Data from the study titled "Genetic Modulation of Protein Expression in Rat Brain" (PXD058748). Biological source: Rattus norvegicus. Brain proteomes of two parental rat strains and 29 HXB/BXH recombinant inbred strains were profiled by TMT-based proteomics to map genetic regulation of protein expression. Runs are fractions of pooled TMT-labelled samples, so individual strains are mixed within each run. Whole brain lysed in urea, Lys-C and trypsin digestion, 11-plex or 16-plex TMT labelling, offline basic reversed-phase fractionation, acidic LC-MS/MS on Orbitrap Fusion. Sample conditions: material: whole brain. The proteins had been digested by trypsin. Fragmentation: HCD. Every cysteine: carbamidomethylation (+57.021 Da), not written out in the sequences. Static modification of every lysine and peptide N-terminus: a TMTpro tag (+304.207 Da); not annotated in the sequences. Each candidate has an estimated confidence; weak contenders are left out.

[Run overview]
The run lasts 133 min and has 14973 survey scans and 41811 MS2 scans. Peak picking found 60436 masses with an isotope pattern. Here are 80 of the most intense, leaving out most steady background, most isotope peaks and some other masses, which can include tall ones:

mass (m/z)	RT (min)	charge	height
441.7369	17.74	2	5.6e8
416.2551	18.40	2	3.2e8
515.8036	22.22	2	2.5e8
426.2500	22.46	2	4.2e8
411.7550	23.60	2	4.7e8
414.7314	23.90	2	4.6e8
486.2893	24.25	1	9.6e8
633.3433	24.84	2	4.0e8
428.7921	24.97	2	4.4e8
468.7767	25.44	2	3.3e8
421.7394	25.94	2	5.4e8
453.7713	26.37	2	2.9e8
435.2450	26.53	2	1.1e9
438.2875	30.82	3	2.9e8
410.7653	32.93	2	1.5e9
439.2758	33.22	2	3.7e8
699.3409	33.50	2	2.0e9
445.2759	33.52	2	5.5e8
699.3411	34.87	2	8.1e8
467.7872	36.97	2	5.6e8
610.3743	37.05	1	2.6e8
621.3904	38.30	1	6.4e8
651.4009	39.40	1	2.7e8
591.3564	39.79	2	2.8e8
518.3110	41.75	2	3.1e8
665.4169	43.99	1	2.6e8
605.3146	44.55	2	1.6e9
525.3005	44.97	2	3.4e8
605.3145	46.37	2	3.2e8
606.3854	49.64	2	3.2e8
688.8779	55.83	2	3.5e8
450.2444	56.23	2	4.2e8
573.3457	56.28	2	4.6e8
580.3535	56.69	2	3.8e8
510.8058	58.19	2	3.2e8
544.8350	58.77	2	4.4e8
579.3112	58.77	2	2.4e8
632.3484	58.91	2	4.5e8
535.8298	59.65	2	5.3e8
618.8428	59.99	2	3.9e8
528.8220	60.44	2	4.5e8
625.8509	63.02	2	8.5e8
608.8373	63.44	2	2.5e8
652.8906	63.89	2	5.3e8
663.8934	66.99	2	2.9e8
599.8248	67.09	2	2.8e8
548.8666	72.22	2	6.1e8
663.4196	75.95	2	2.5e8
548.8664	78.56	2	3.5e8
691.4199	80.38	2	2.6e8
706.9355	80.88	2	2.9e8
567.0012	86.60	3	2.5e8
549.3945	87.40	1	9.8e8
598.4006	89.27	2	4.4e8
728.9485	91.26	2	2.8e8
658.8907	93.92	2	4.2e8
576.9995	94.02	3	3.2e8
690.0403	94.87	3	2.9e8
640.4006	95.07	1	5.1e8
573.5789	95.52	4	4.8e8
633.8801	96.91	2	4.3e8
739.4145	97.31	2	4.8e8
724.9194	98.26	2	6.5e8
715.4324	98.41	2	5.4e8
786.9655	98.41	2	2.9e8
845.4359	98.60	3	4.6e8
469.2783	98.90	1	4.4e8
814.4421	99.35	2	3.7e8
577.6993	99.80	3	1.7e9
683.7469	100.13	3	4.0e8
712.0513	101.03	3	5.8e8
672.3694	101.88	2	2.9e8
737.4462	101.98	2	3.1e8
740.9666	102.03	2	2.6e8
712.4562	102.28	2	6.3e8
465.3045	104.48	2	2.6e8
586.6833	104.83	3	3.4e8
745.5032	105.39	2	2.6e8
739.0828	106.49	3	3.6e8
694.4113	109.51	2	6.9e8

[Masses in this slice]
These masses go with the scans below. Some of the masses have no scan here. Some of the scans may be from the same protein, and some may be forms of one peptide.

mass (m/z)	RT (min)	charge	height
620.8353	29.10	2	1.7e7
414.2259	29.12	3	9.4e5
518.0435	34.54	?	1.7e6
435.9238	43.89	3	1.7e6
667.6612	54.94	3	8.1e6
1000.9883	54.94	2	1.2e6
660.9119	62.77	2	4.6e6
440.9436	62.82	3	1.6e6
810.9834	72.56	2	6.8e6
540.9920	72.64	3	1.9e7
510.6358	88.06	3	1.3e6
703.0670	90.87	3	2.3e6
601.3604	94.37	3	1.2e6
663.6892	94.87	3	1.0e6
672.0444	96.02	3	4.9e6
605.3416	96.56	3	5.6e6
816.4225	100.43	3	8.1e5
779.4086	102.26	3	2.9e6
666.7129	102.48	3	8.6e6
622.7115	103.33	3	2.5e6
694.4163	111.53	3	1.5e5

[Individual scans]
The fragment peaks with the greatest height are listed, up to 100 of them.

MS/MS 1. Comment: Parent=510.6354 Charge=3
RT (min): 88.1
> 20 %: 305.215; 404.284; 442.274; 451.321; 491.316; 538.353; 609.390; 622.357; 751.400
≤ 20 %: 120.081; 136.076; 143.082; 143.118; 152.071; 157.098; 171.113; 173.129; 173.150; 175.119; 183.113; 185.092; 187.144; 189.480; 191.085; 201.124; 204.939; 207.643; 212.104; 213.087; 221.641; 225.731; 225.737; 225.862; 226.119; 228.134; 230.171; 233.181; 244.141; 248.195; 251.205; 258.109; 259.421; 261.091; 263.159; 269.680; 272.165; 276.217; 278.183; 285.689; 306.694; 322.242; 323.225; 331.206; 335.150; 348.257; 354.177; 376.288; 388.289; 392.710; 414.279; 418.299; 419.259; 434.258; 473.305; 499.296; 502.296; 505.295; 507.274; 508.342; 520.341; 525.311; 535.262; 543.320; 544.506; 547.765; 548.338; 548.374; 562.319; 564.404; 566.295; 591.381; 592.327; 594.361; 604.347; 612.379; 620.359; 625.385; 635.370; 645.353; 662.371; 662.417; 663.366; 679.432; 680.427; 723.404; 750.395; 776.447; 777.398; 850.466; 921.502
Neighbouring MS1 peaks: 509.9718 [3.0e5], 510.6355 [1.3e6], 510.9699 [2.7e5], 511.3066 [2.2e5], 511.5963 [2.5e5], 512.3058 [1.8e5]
Shortlist:
1. VSMEVAASK	near certain, 99%
Protein: 1-acylglycerol-3-phosphate O-acyltransferase 3 (Predicted), isoform CRA_b (Agpat3, A6JK33)
Fragment annotation: 451.321 y1, 538.353 y2, 269.680 y2++, 609.390 y3, 680.427 y4, 404.284 b1, 491.316 b2, 622.357 b3, 751.400 b4, 850.466 b5, 921.502 b6, 520.341 y2-H2O, 591.381 y3-H2O, 662.417 y4-H2O, 473.305 b2-H2O, 604.347 b3-H2O, 376.288 a1, 594.361 a3, 723.404 a4, 143.082 internal-AA, 143.118 internal-VA-CO, 171.113 internal-VA, 261.091 internal-ME, 305.215 tag ion

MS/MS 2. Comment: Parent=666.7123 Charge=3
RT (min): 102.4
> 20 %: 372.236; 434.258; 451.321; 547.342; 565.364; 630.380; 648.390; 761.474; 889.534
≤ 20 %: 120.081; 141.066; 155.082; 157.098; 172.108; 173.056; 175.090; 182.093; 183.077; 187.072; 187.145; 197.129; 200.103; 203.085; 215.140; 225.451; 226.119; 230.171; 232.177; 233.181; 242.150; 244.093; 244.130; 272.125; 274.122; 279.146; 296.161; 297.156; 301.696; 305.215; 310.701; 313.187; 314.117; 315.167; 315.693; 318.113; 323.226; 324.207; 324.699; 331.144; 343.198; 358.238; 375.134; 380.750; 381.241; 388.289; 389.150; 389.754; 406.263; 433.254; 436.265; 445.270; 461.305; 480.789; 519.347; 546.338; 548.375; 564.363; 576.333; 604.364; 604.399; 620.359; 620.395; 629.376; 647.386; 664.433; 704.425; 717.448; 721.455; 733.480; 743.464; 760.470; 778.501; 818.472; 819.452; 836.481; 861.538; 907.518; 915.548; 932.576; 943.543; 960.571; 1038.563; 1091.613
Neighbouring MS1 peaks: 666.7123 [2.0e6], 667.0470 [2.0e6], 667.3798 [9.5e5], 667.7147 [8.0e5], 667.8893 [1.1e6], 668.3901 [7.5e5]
Shortlist:
1. ELTLQAMADGVNK	near certain, 99%
Protein: Neuroendocrine convertase 2 (Pcsk2, P28841)
Fragment annotation: 451.321 y1, 565.364 y2, 664.433 y3, 721.455 y4, 836.481 y5, 907.518 y6, 1038.563 y7, 434.258 b1, 547.342 b2, 648.390 b3, 761.474 b4, 889.534 b5, 960.571 b6, 1091.613 b7, 324.207 y3-NH3++, 704.425 y4-NH3, 818.472 y5-H2O, 819.452 y5-NH3, 630.380 b3-H2O, 743.464 b4-H2O, 943.543 b6-NH3, 406.263 a1, 519.347 a2, 620.395 a3, 733.480 a4, 861.538 a5, 932.576 a6, 157.098 internal-GV, 172.108 internal-QA-CO, 173.056 internal-DG, 175.090 internal-AM-CO, 187.072 internal-AD, 187.145 internal-LT-CO, 197.129 internal-LT-H2O, 200.103 internal-QA, 203.085 internal-AM, 215.140 internal-LT, 242.150 internal-LQ, 244.093 internal-ADG, 272.125 internal-DGV, 274.122 internal-AMA, 313.187 internal-LQA, 318.113 internal-MAD, 331.144 internal-QAM, 343.198 internal-TLQ, 375.134 internal-MADG, 389.150 internal-AMAD, 305.215 tag ion

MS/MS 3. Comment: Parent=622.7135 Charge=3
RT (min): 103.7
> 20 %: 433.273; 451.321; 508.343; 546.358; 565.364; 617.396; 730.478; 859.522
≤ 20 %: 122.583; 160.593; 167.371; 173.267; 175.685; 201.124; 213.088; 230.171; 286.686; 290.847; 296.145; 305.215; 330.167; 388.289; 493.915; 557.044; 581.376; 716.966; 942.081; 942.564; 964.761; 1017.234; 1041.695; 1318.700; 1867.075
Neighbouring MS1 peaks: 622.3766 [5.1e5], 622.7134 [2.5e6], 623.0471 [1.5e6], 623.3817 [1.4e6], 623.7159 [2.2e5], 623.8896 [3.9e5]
Shortlist:
1. QLALETIDINK	near certain, 99%
Protein: Splicing factor 3A subunit 2 (Sf3a2, Q6AXT8)
Fragment annotation: 451.321 y1, 565.364 y2, 433.273 b1, 546.358 b2, 617.396 b3, 730.478 b4, 859.522 b5, 942.564 b6-H2O, 330.167 internal-TID, 305.215 tag ion

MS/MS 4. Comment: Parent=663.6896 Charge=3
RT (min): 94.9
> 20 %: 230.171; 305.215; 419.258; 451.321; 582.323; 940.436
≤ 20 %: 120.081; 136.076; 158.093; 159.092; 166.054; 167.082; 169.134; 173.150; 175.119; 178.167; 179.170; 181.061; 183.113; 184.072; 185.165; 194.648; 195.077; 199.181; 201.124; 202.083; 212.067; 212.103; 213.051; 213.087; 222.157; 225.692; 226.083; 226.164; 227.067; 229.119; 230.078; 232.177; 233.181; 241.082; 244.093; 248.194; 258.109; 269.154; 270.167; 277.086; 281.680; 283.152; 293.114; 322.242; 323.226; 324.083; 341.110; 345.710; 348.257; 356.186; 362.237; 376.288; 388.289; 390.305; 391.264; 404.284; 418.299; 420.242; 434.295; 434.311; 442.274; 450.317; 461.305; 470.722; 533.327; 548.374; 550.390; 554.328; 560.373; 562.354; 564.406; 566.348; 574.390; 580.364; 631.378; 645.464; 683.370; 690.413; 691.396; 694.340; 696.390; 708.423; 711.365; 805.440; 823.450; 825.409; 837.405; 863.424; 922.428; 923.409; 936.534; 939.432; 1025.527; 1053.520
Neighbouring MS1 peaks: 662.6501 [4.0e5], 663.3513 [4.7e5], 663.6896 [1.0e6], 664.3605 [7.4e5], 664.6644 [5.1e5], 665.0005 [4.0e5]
Shortlist:
1. NYENDLLDQEK	near certain, 99%
Protein: Protein phosphatase 4, regulatory subunit 4 (Ppp4r4, A0A8I6ADF5)
Fragment annotation: 451.321 y1, 226.164 y1++, 580.364 y2, 708.423 y3, 823.450 y4, 936.534 y5, 419.258 b1, 582.323 b2, 711.365 b3, 825.409 b4, 940.436 b5, 1053.520 b6, 434.295 y1-NH3, 562.354 y2-H2O, 281.680 y2-H2O++, 690.413 y3-H2O, 691.396 y3-NH3, 345.710 y3-H2O++, 805.440 y4-H2O, 694.340 b3-NH3, 922.428 b5-H2O, 923.409 b5-NH3, 391.264 a1, 554.328 a2, 683.370 a3, 1025.527 a6, 201.124 internal-DL-CO, 202.083 internal-ND-CO, 226.083 internal-EN-H2O, 229.119 internal-DL, 230.078 internal-ND, 244.093 internal-EN, 258.109 internal-QE, 293.114 internal-YE, 136.076 imm. Y, 305.215 tag ion

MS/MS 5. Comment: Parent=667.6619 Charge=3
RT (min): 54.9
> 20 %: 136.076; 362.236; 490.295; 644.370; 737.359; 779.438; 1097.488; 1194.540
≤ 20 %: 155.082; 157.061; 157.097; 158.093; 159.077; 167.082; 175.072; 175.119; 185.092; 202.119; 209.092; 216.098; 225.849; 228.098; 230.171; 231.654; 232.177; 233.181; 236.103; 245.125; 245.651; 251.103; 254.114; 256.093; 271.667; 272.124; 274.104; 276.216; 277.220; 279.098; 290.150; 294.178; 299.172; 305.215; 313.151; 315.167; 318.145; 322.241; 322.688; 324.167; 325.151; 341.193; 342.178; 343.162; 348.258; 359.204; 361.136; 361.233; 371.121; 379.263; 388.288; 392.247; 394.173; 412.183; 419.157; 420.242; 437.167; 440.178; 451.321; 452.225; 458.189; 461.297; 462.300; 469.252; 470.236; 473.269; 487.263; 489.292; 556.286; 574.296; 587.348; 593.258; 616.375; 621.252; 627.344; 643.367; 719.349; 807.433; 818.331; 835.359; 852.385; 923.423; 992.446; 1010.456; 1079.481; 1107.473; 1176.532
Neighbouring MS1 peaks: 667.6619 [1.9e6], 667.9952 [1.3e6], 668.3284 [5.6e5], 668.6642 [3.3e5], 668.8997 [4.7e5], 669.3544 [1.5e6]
Shortlist:
1. GQPGYPSSADYSQPSR	near certain, 99%
Protein: Protein bassoon (Bsn, O88778)
Fragment annotation: 175.119 y1, 359.204 y3, 487.263 y4, 574.296 y5, 737.359 y6, 852.385 y7, 923.423 y8, 1010.456 y9, 1097.488 y10, 1194.540 y11, 362.236 b1, 490.295 b2, 587.348 b3, 644.370 b4, 807.433 b5, 158.093 y1-NH3, 245.125 y2-NH3, 341.193 y3-H2O, 342.178 y3-NH3, 469.252 y4-H2O, 470.236 y4-NH3, 556.286 y5-H2O, 719.349 y6-H2O, 835.359 y7-NH3, 992.446 y9-H2O, 1079.481 y10-H2O, 1176.532 y11-H2O, 473.269 b2-NH3, 627.344 b4-NH3, 462.300 a2, 616.375 a4, 779.438 a5, 155.082 internal-PG, 157.061 internal-SS-H2O, 157.097 internal-PS-CO, 159.077 internal-SA, 167.082 internal-PS-H2O, 175.072 internal-SS, 185.092 internal-PS, 216.098 internal-SQ, 251.103 internal-YS, 254.114 internal-PSS-H2O, 256.093 internal-SAD-H2O, 272.124 internal-PSS, 274.104 internal-SAD, 279.098 internal-DY, 313.151 internal-SQP, 318.145 internal-PGY, 343.162 internal-PSSA, 361.136 internal-SSAD, 437.167 internal-SADY, 458.189 internal-PSSAD, 621.252 internal-PSSADY, 136.076 imm. Y, 305.215 tag ion

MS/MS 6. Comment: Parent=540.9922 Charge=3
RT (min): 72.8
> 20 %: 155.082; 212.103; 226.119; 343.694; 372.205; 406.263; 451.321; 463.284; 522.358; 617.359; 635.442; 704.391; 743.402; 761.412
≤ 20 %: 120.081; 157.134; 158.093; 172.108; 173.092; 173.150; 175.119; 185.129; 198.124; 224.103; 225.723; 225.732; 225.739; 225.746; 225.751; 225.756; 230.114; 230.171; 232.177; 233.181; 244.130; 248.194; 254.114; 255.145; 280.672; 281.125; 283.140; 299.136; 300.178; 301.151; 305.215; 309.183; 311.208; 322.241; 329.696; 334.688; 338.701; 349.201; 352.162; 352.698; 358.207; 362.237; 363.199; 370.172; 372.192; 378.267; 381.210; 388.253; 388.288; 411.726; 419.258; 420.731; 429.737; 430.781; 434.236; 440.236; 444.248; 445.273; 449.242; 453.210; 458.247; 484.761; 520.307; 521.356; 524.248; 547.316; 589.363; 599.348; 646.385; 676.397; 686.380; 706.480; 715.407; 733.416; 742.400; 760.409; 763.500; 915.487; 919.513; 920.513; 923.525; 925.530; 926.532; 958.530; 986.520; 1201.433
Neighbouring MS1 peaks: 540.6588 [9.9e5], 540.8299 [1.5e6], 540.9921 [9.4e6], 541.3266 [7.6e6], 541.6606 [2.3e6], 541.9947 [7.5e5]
Shortlist:
1. TGPGSGPGALAK	near certain, 99%
Protein: Protein bassoon (Bsn, O88778)
Fragment annotation: 451.321 y1, 522.358 y2, 635.442 y3, 706.480 y4, 763.500 y5, 430.781 y6++, 406.263 b1, 463.284 b2, 617.359 b4, 704.391 b5, 761.412 b6, 915.487 b8, 986.520 b9, 445.273 b2-H2O, 599.348 b4-H2O, 686.380 b5-H2O, 743.402 b6-H2O, 378.267 a1, 589.363 a4, 676.397 a5, 733.416 a6, 958.530 a9, 155.082 internal-GP, 157.134 internal-AL-CO, 185.129 internal-AL, 212.103 internal-GPG, 226.119 internal-PGA, 283.140 internal-GPGA, 299.136 internal-GPGS, 453.210 internal-PGSGPG, 305.215 tag ion

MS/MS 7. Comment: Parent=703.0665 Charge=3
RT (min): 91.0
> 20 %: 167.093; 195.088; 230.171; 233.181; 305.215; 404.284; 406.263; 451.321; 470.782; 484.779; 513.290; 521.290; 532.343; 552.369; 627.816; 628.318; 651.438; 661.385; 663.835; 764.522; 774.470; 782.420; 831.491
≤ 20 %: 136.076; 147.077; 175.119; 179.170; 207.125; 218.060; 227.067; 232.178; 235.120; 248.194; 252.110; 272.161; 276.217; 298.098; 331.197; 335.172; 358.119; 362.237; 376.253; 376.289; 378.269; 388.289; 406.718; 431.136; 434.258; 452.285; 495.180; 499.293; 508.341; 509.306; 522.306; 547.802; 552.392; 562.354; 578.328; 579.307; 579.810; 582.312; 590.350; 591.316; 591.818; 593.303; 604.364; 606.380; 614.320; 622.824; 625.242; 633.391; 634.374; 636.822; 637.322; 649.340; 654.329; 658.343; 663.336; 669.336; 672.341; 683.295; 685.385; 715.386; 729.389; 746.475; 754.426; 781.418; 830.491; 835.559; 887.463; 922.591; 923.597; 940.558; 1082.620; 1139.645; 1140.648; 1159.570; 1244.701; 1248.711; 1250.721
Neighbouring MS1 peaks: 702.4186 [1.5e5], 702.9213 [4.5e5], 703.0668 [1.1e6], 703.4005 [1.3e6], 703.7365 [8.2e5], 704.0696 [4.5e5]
Shortlist:
1. VQELGHGCSALVTK	near certain, 99%
Protein: Talin 1 (Tln1, G3V852)
Fragment annotation: 451.321 y1, 552.369 y2, 651.438 y3, 764.522 y4, 835.559 y5, 922.591 y6, 1082.620 y7, 1139.645 y8, 404.284 b1, 532.343 b2, 661.385 b3, 774.470 b4, 831.491 b5, 484.779 b6++, 513.290 b7++, 593.303 b8++, 636.822 b9++, 672.341 b10++, 627.816 b9-H2O++, 663.336 b10-H2O++, 376.289 a1, 633.391 a3, 746.475 a4, 167.093 internal-GH-CO, 195.088 internal-GH, 218.060 internal-GC, 252.110 internal-GHG, 272.161 internal-SAL, 305.215 tag ion, 628.318 b9-H2O++ M+1, 637.322 b9++ M+1, 923.597 y6 M+1, 1140.648 y8 M+1

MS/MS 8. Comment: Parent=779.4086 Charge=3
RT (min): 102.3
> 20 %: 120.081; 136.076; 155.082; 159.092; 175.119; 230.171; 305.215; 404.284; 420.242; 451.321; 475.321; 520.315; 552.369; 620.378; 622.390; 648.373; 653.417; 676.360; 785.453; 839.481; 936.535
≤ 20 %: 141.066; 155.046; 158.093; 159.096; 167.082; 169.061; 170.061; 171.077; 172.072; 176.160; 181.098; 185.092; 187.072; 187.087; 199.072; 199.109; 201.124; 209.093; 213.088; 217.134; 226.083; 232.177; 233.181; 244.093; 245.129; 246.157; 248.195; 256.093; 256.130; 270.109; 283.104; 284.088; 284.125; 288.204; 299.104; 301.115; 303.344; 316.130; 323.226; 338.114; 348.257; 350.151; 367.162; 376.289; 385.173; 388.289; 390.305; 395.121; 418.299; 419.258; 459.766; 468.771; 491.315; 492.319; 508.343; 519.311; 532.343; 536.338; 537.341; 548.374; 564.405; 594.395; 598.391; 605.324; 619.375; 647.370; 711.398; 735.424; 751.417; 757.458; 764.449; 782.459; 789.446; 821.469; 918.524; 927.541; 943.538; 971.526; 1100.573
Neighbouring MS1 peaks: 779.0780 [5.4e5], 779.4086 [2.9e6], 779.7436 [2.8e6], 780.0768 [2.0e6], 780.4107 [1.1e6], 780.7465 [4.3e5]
Shortlist:
1. VAFYWEGNEPGETTK	near certain, 99%
Protein: Propionate--CoA ligase (Acss2, A0A8I6GJ11)
Fragment annotation: 451.321 y1, 552.369 y2, 653.417 y3, 782.459 y4, 839.481 y5, 420.242 y5++, 936.535 y6, 468.771 y6++, 404.284 b1, 475.321 b2, 622.390 b3, 785.453 b4, 971.526 b5, 1100.573 b6, 764.449 y4-H2O, 821.469 y5-H2O, 918.524 y6-H2O, 459.766 y6-H2O++, 376.289 a1, 594.395 a3, 757.458 a4, 943.538 a5, 155.082 internal-PG, 169.061 internal-EG-H2O, 172.072 internal-GN, 187.072 internal-EG, 226.083 internal-NE-H2O, 244.093 internal-NE, 283.104 internal-EGN-H2O, 284.125 internal-EPG, 301.115 internal-EGN, 316.130 internal-WE, 350.151 internal-YW, 385.173 internal-PGET, 120.081 imm. F, 136.076 imm. Y, 159.092 imm. W, 305.215 tag ion

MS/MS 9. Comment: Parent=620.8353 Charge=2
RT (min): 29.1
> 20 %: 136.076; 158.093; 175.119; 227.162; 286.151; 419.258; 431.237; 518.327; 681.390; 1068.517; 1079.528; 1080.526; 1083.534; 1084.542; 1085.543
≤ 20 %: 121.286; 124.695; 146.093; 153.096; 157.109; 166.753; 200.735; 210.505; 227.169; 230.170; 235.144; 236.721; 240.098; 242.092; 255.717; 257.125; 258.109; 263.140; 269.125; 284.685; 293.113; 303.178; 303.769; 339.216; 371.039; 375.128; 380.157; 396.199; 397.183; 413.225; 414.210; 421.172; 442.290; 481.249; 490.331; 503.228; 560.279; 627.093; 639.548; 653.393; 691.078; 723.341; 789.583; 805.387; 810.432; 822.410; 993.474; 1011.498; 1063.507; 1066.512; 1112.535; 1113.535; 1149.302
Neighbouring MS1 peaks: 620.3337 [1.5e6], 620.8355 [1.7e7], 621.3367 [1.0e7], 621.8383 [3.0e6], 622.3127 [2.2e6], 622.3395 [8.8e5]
Shortlist:
1. NVYEQQR	near certain, 99%
Protein: Protein bassoon (Bsn, O88778)
Fragment annotation: 175.119 y1, 303.178 y2, 431.237 y3, 560.279 y4, 723.341 y5, 822.410 y6, 419.258 b1, 518.327 b2, 681.390 b3, 810.432 b4, 157.109 y1-H2O, 158.093 y1-NH3, 286.151 y2-NH3, 413.225 y3-H2O, 414.210 y3-NH3, 805.387 y6-NH3, 490.331 a2, 653.393 a3, 235.144 internal-VY-CO, 240.098 internal-EQ-H2O, 257.125 internal-QQ, 258.109 internal-EQ, 263.140 internal-VY, 293.113 internal-YE, 421.172 internal-YEQ, 136.076 imm. Y

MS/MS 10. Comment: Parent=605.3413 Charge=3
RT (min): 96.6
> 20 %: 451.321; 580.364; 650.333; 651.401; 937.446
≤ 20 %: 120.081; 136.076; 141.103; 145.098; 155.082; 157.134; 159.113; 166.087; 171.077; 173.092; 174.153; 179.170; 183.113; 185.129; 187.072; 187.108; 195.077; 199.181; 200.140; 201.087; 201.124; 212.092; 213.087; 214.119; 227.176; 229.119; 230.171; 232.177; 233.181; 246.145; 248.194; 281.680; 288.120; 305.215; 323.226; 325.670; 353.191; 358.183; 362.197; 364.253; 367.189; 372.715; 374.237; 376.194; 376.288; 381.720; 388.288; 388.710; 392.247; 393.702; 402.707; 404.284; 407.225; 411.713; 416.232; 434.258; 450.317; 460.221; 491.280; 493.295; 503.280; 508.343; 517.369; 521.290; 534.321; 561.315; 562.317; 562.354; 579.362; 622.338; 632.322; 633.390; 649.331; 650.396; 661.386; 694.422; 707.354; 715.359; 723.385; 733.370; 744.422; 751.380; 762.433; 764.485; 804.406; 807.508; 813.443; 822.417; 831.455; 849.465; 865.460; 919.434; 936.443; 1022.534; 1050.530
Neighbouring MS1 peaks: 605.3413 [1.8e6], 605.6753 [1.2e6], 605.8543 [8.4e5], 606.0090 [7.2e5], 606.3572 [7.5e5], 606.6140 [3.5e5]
Shortlist:
1. SEETADLLAEK	near certain, 99%
Protein: Merlin (Nf2, Q63648)
Fragment annotation: 451.321 y1, 580.364 y2, 651.401 y3, 764.485 y4, 392.247 b1, 521.290 b2, 650.333 b3, 751.380 b4, 822.417 b5, 937.446 b6, 1050.530 b7, 562.354 y2-H2O, 281.680 y2-H2O++, 633.390 y3-H2O, 374.237 y4-NH3++, 503.280 b2-H2O, 632.322 b3-H2O, 733.370 b4-H2O, 804.406 b5-H2O, 919.434 b6-H2O, 364.253 a1, 493.295 a2, 622.338 a3, 723.385 a4, 1022.534 a7, 145.098 internal-TA-CO, 155.082 internal-TA-H2O, 157.134 internal-LA-CO, 173.092 internal-TA, 185.129 internal-LA, 187.072 internal-AD, 199.181 internal-LL-CO, 201.087 internal-AE, 201.124 internal-DL-CO, 227.176 internal-LL, 229.119 internal-DL, 288.120 internal-TAD, 305.215 tag ion

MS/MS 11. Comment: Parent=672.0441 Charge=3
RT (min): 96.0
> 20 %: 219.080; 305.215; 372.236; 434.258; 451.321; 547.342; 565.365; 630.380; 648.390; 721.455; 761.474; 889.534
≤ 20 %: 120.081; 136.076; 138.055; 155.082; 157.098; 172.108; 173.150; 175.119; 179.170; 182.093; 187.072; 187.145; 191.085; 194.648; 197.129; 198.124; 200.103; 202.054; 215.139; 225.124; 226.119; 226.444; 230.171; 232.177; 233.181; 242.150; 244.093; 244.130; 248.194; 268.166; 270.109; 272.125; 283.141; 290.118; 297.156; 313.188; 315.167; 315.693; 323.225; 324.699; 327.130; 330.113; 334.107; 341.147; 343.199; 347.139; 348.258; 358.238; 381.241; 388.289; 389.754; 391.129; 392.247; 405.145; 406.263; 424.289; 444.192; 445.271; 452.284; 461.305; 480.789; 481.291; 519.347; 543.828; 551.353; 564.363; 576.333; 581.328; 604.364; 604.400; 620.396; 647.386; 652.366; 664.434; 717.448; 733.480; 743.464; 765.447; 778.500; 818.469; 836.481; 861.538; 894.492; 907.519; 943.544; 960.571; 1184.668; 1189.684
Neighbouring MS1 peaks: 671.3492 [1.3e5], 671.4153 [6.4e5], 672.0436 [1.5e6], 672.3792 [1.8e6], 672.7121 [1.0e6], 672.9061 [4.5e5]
Relative to scan 2, this peptide measures about 16.00 Da heavier. Recurring here: that scan's b5, b6, y1, y2, y3, y4, y5 and y6.
Shortlist:
1. ELTLQAM[Oxidation]ADGVNK	near certain, 99%
Protein: Neuroendocrine convertase 2 (Pcsk2, P28841)
Fragment annotation: 451.321 y1, 565.365 y2, 664.434 y3, 721.455 y4, 836.481 y5, 907.519 y6, 434.258 b1, 547.342 b2, 648.390 b3, 761.474 b4, 889.534 b5, 960.571 b6, 818.469 y5-H2O, 630.380 b3-H2O, 743.464 b4-H2O, 943.544 b6-NH3, 406.263 a1, 519.347 a2, 620.396 a3, 733.480 a4, 861.538 a5, 157.098 internal-GV, 172.108 internal-QA-CO, 187.072 internal-AD, 187.145 internal-LT-CO, 191.085 internal-AM[Oxidation]-CO, 197.129 internal-LT-H2O, 200.103 internal-QA, 215.139 internal-LT, 219.080 internal-AM[Oxidation], 242.150 internal-LQ, 244.093 internal-ADG, 272.125 internal-DGV, 290.118 internal-AM[Oxidation]A, 313.188 internal-LQA, 334.107 internal-M[Oxidation]AD, 343.199 internal-TLQ, 347.139 internal-QAM[Oxidation], 391.129 internal-M[Oxidation]ADG, 405.145 internal-AM[Oxidation]AD, 305.215 tag ion

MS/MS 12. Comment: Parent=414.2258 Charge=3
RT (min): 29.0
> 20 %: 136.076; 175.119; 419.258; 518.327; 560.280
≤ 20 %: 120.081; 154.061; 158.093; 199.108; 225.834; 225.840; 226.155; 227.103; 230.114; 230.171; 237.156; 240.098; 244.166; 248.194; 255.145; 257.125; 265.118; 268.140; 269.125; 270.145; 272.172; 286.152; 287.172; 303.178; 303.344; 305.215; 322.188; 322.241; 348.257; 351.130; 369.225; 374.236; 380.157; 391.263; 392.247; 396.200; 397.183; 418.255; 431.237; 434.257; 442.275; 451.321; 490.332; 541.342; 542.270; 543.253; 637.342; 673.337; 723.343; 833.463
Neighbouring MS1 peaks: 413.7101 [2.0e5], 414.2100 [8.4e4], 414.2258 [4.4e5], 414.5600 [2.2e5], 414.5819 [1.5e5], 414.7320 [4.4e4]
Same neutral mass as scan 9, at another charge and at about the same time. The peaks in common include that scan's b1, b2, y1, y2, y3, y4 and y5.
Shortlist:
1. NVYEQQR	near certain, 99%
Protein: Protein bassoon (Bsn, O88778)
Fragment annotation: 175.119 y1, 303.178 y2, 431.237 y3, 560.280 y4, 723.343 y5, 419.258 b1, 518.327 b2, 158.093 y1-NH3, 286.152 y2-NH3, 542.270 y4-H2O, 543.253 y4-NH3, 391.263 a1, 490.332 a2, 257.125 internal-QQ, 136.076 imm. Y, 305.215 tag ion

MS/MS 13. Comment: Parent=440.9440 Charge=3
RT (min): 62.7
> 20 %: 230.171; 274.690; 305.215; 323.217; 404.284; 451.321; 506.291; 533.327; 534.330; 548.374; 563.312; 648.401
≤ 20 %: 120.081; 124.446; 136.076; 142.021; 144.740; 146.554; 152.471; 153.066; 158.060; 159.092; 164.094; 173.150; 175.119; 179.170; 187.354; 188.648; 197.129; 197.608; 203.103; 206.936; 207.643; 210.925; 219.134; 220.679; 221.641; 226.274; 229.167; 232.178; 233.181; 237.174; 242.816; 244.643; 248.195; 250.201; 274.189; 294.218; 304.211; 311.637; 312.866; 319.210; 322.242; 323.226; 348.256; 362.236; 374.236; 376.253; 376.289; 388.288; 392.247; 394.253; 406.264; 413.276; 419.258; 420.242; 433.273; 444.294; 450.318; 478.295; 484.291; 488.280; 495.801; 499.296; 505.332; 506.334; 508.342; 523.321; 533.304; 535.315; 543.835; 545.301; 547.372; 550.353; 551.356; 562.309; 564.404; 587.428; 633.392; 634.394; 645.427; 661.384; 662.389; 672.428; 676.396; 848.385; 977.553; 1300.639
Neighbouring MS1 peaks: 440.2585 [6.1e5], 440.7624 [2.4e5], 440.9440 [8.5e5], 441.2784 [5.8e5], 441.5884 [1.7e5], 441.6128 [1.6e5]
Shortlist:
1. GGSGLPPK	near certain, 99%
Protein: RNA helicase (Ddx17, A6HSS3)
Fragment annotation: 451.321 y1, 548.374 y2, 274.690 y2++, 645.427 y3, 323.217 y3++, 362.236 b1, 419.258 b2, 506.291 b3, 563.312 b4, 676.396 b5, 488.280 b3-H2O, 545.301 b4-H2O, 478.295 a3, 535.315 a4, 648.401 a5, 305.215 tag ion

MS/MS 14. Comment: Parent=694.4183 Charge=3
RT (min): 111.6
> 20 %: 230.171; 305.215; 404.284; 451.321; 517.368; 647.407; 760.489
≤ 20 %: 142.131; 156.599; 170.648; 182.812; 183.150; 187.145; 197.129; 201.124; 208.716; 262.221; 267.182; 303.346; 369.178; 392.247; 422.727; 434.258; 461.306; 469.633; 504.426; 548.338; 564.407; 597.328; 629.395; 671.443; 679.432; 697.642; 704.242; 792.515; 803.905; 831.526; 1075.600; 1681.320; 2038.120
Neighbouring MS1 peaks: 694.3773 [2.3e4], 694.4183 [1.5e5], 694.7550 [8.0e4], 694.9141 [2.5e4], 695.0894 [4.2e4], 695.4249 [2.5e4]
Shortlist:
1. VGSVLAEDLTLDLK	near certain, 99%
Protein: Adenomatous polyposis coli protein (Apc, P70478)
Fragment annotation: 451.321 y1, 564.407 y2, 679.432 y3, 792.515 y4, 404.284 b1, 461.306 b2, 548.338 b3, 647.407 b4, 760.489 b5, 831.526 b6, 1075.600 b8, 629.395 b4-H2O, 305.215 tag ion

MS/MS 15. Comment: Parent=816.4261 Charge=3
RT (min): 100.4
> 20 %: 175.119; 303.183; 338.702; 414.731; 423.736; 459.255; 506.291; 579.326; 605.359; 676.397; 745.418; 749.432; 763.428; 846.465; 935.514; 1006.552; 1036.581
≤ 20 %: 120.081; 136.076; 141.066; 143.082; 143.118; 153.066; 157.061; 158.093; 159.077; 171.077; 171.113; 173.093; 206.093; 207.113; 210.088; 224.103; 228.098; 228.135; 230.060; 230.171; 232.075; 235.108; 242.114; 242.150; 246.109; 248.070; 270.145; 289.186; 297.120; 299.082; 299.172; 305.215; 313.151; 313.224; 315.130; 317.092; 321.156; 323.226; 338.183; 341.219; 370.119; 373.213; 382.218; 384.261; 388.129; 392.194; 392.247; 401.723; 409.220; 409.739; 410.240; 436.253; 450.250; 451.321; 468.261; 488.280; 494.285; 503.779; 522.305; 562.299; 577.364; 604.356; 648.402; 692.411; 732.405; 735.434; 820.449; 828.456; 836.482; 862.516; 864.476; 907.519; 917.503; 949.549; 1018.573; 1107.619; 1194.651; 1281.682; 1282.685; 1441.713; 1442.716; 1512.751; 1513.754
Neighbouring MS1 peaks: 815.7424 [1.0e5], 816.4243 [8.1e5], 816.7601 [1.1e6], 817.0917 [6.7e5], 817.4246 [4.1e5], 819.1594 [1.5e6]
Shortlist:
1. SNVASTAACSSASSLGLGLAYR	near certain, 99%
Protein: Alpha-internexin (Ina, P23565)
Fragment annotation: 175.119 y1, 338.183 y2, 409.220 y3, 522.305 y4, 579.326 y5, 692.411 y6, 749.432 y7, 862.516 y8, 949.549 y9, 1036.581 y10, 1107.619 y11, 1194.651 y12, 1281.682 y13, 1441.713 y14, 1512.751 y15, 392.247 b1, 506.291 b2, 605.359 b3, 676.397 b4, 763.428 b5, 864.476 b6, 935.514 b7, 1006.552 b8, 158.093 y1-NH3, 321.156 y2-NH3, 392.194 y3-NH3, 562.299 y5-NH3, 732.405 y7-NH3, 1018.573 y10-H2O, 488.280 b2-H2O, 745.418 b5-H2O, 846.465 b6-H2O, 917.503 b7-H2O, 577.364 a3, 648.402 a4, 735.434 a5, 836.482 a6, 907.519 a7, 141.066 internal-AS-H2O, 143.082 internal-AA, 143.118 internal-VA-CO, 159.077 internal-AS, 171.113 internal-VA, 173.093 internal-TA, 207.113 internal-AY-CO, 228.098 internal-SSA-H2O, 228.135 internal-GLG, 230.060 internal-CS-H2O, 232.075 internal-AC, 235.108 internal-AY, 242.150 internal-GLA, 246.109 internal-SSA, 248.070 internal-CS, 341.219 internal-LGLG, 136.076 imm. Y, 305.215 tag ion, 1282.685 y13 M+1, 1442.716 y14 M+1, 1513.754 y15 M+1

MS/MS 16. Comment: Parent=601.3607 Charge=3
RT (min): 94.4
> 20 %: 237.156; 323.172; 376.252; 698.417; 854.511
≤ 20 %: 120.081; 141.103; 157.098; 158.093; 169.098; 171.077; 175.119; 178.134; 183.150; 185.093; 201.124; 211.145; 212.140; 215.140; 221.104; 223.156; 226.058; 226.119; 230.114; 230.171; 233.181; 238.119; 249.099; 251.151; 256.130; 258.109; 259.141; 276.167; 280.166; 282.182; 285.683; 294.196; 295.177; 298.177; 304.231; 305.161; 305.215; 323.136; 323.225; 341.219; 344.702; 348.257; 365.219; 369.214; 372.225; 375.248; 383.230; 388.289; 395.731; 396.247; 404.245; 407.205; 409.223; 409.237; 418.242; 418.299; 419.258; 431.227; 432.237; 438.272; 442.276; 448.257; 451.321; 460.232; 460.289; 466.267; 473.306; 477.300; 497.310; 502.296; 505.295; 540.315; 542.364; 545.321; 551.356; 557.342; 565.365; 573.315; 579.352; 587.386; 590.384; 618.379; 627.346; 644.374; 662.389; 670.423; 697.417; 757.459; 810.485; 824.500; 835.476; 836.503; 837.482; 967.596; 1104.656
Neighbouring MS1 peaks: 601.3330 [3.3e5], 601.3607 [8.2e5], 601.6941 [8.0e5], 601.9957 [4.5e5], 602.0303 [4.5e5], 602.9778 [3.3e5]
Shortlist:
1. APPQHLPLSPALTR	near certain, 99%
Protein: Neuronal acetylcholine receptor subunit alpha-4 (Chrna4, P09483)
Fragment annotation: 175.119 y1, 276.167 y2, 460.289 y4, 557.342 y5, 644.374 y6, 757.459 y7, 854.511 y8, 967.596 y9, 1104.656 y10, 376.252 b1, 473.306 b2, 698.417 b4, 835.476 b5, 418.242 b5++, 158.093 y1-NH3, 259.141 y2-NH3, 372.225 y3-NH3, 442.276 y4-H2O, 540.315 y5-NH3, 627.346 y6-NH3, 836.503 y8-H2O, 837.482 y8-NH3, 409.237 b5-H2O++, 466.267 b6-NH3++, 348.257 a1, 542.364 a3, 670.423 a4, 141.103 internal-PA-CO, 157.098 internal-SP-CO, 169.098 internal-PA, 183.150 internal-LP-CO, 185.093 internal-SP, 201.124 internal-LS, 211.145 internal-LP, 215.140 internal-LT, 223.156 internal-HL-CO, 226.119 internal-PQ, 238.119 internal-SPA-H2O, 251.151 internal-HL, 256.130 internal-SPA, 280.166 internal-PLS-H2O, 282.182 internal-PAL, 298.177 internal-PLS, 323.172 internal-PPQ, 369.214 internal-LSPA, 383.230 internal-PALT, 460.232 internal-PPQH, 573.315 internal-PPQHL, 579.352 internal-PLSPAL, 305.215 tag ion

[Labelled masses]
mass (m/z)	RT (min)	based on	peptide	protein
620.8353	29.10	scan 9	NVYEQQR	Bsn
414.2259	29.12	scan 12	NVYEQQR	Bsn
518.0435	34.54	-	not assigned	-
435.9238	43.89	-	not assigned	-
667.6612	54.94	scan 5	GQPGYPSSADYSQPSR	Bsn
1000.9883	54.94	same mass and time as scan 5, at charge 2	GQPGYPSSADYSQPSR	Bsn
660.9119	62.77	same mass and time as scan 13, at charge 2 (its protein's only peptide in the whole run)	GGSGLPPK	Ddx17 (rests on one peptide)
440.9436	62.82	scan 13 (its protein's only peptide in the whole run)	GGSGLPPK	Ddx17 (rests on one peptide)
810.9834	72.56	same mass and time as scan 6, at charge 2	TGPGSGPGALAK	Bsn
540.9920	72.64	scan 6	TGPGSGPGALAK	Bsn
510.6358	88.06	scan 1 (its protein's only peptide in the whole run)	VSMEVAASK	Agpat3 (rests on one peptide)
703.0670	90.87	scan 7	VQELGHGCSALVTK	Tln1
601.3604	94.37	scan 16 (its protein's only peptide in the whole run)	APPQHLPLSPALTR	Chrna4 (rests on one peptide)
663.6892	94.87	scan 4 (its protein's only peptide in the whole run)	NYENDLLDQEK	Ppp4r4 (rests on one peptide)
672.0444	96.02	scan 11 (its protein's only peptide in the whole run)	ELTLQAM[Oxidation]ADGVNK	Pcsk2 (rests on one peptide)
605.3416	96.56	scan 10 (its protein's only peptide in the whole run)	SEETADLLAEK	Nf2 (rests on one peptide)
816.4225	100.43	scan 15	SNVASTAACSSASSLGLGLAYR	Ina
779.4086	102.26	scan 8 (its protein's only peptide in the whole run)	VAFYWEGNEPGETTK	Acss2 (rests on one peptide)
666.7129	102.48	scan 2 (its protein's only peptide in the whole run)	ELTLQAMADGVNK	Pcsk2 (rests on one peptide)
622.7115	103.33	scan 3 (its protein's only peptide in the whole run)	QLALETIDINK	Sf3a2 (rests on one peptide)
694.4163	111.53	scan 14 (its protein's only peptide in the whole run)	VGSVLAEDLTLDLK	Apc (rests on one peptide)

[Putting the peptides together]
- Scans 5, 6, 9 and 12: 3 peptides of Protein bassoon (Bsn, O88778). These scans cover residues 417-428, 3410-3416 and 3690-3705 of its 3938 residues.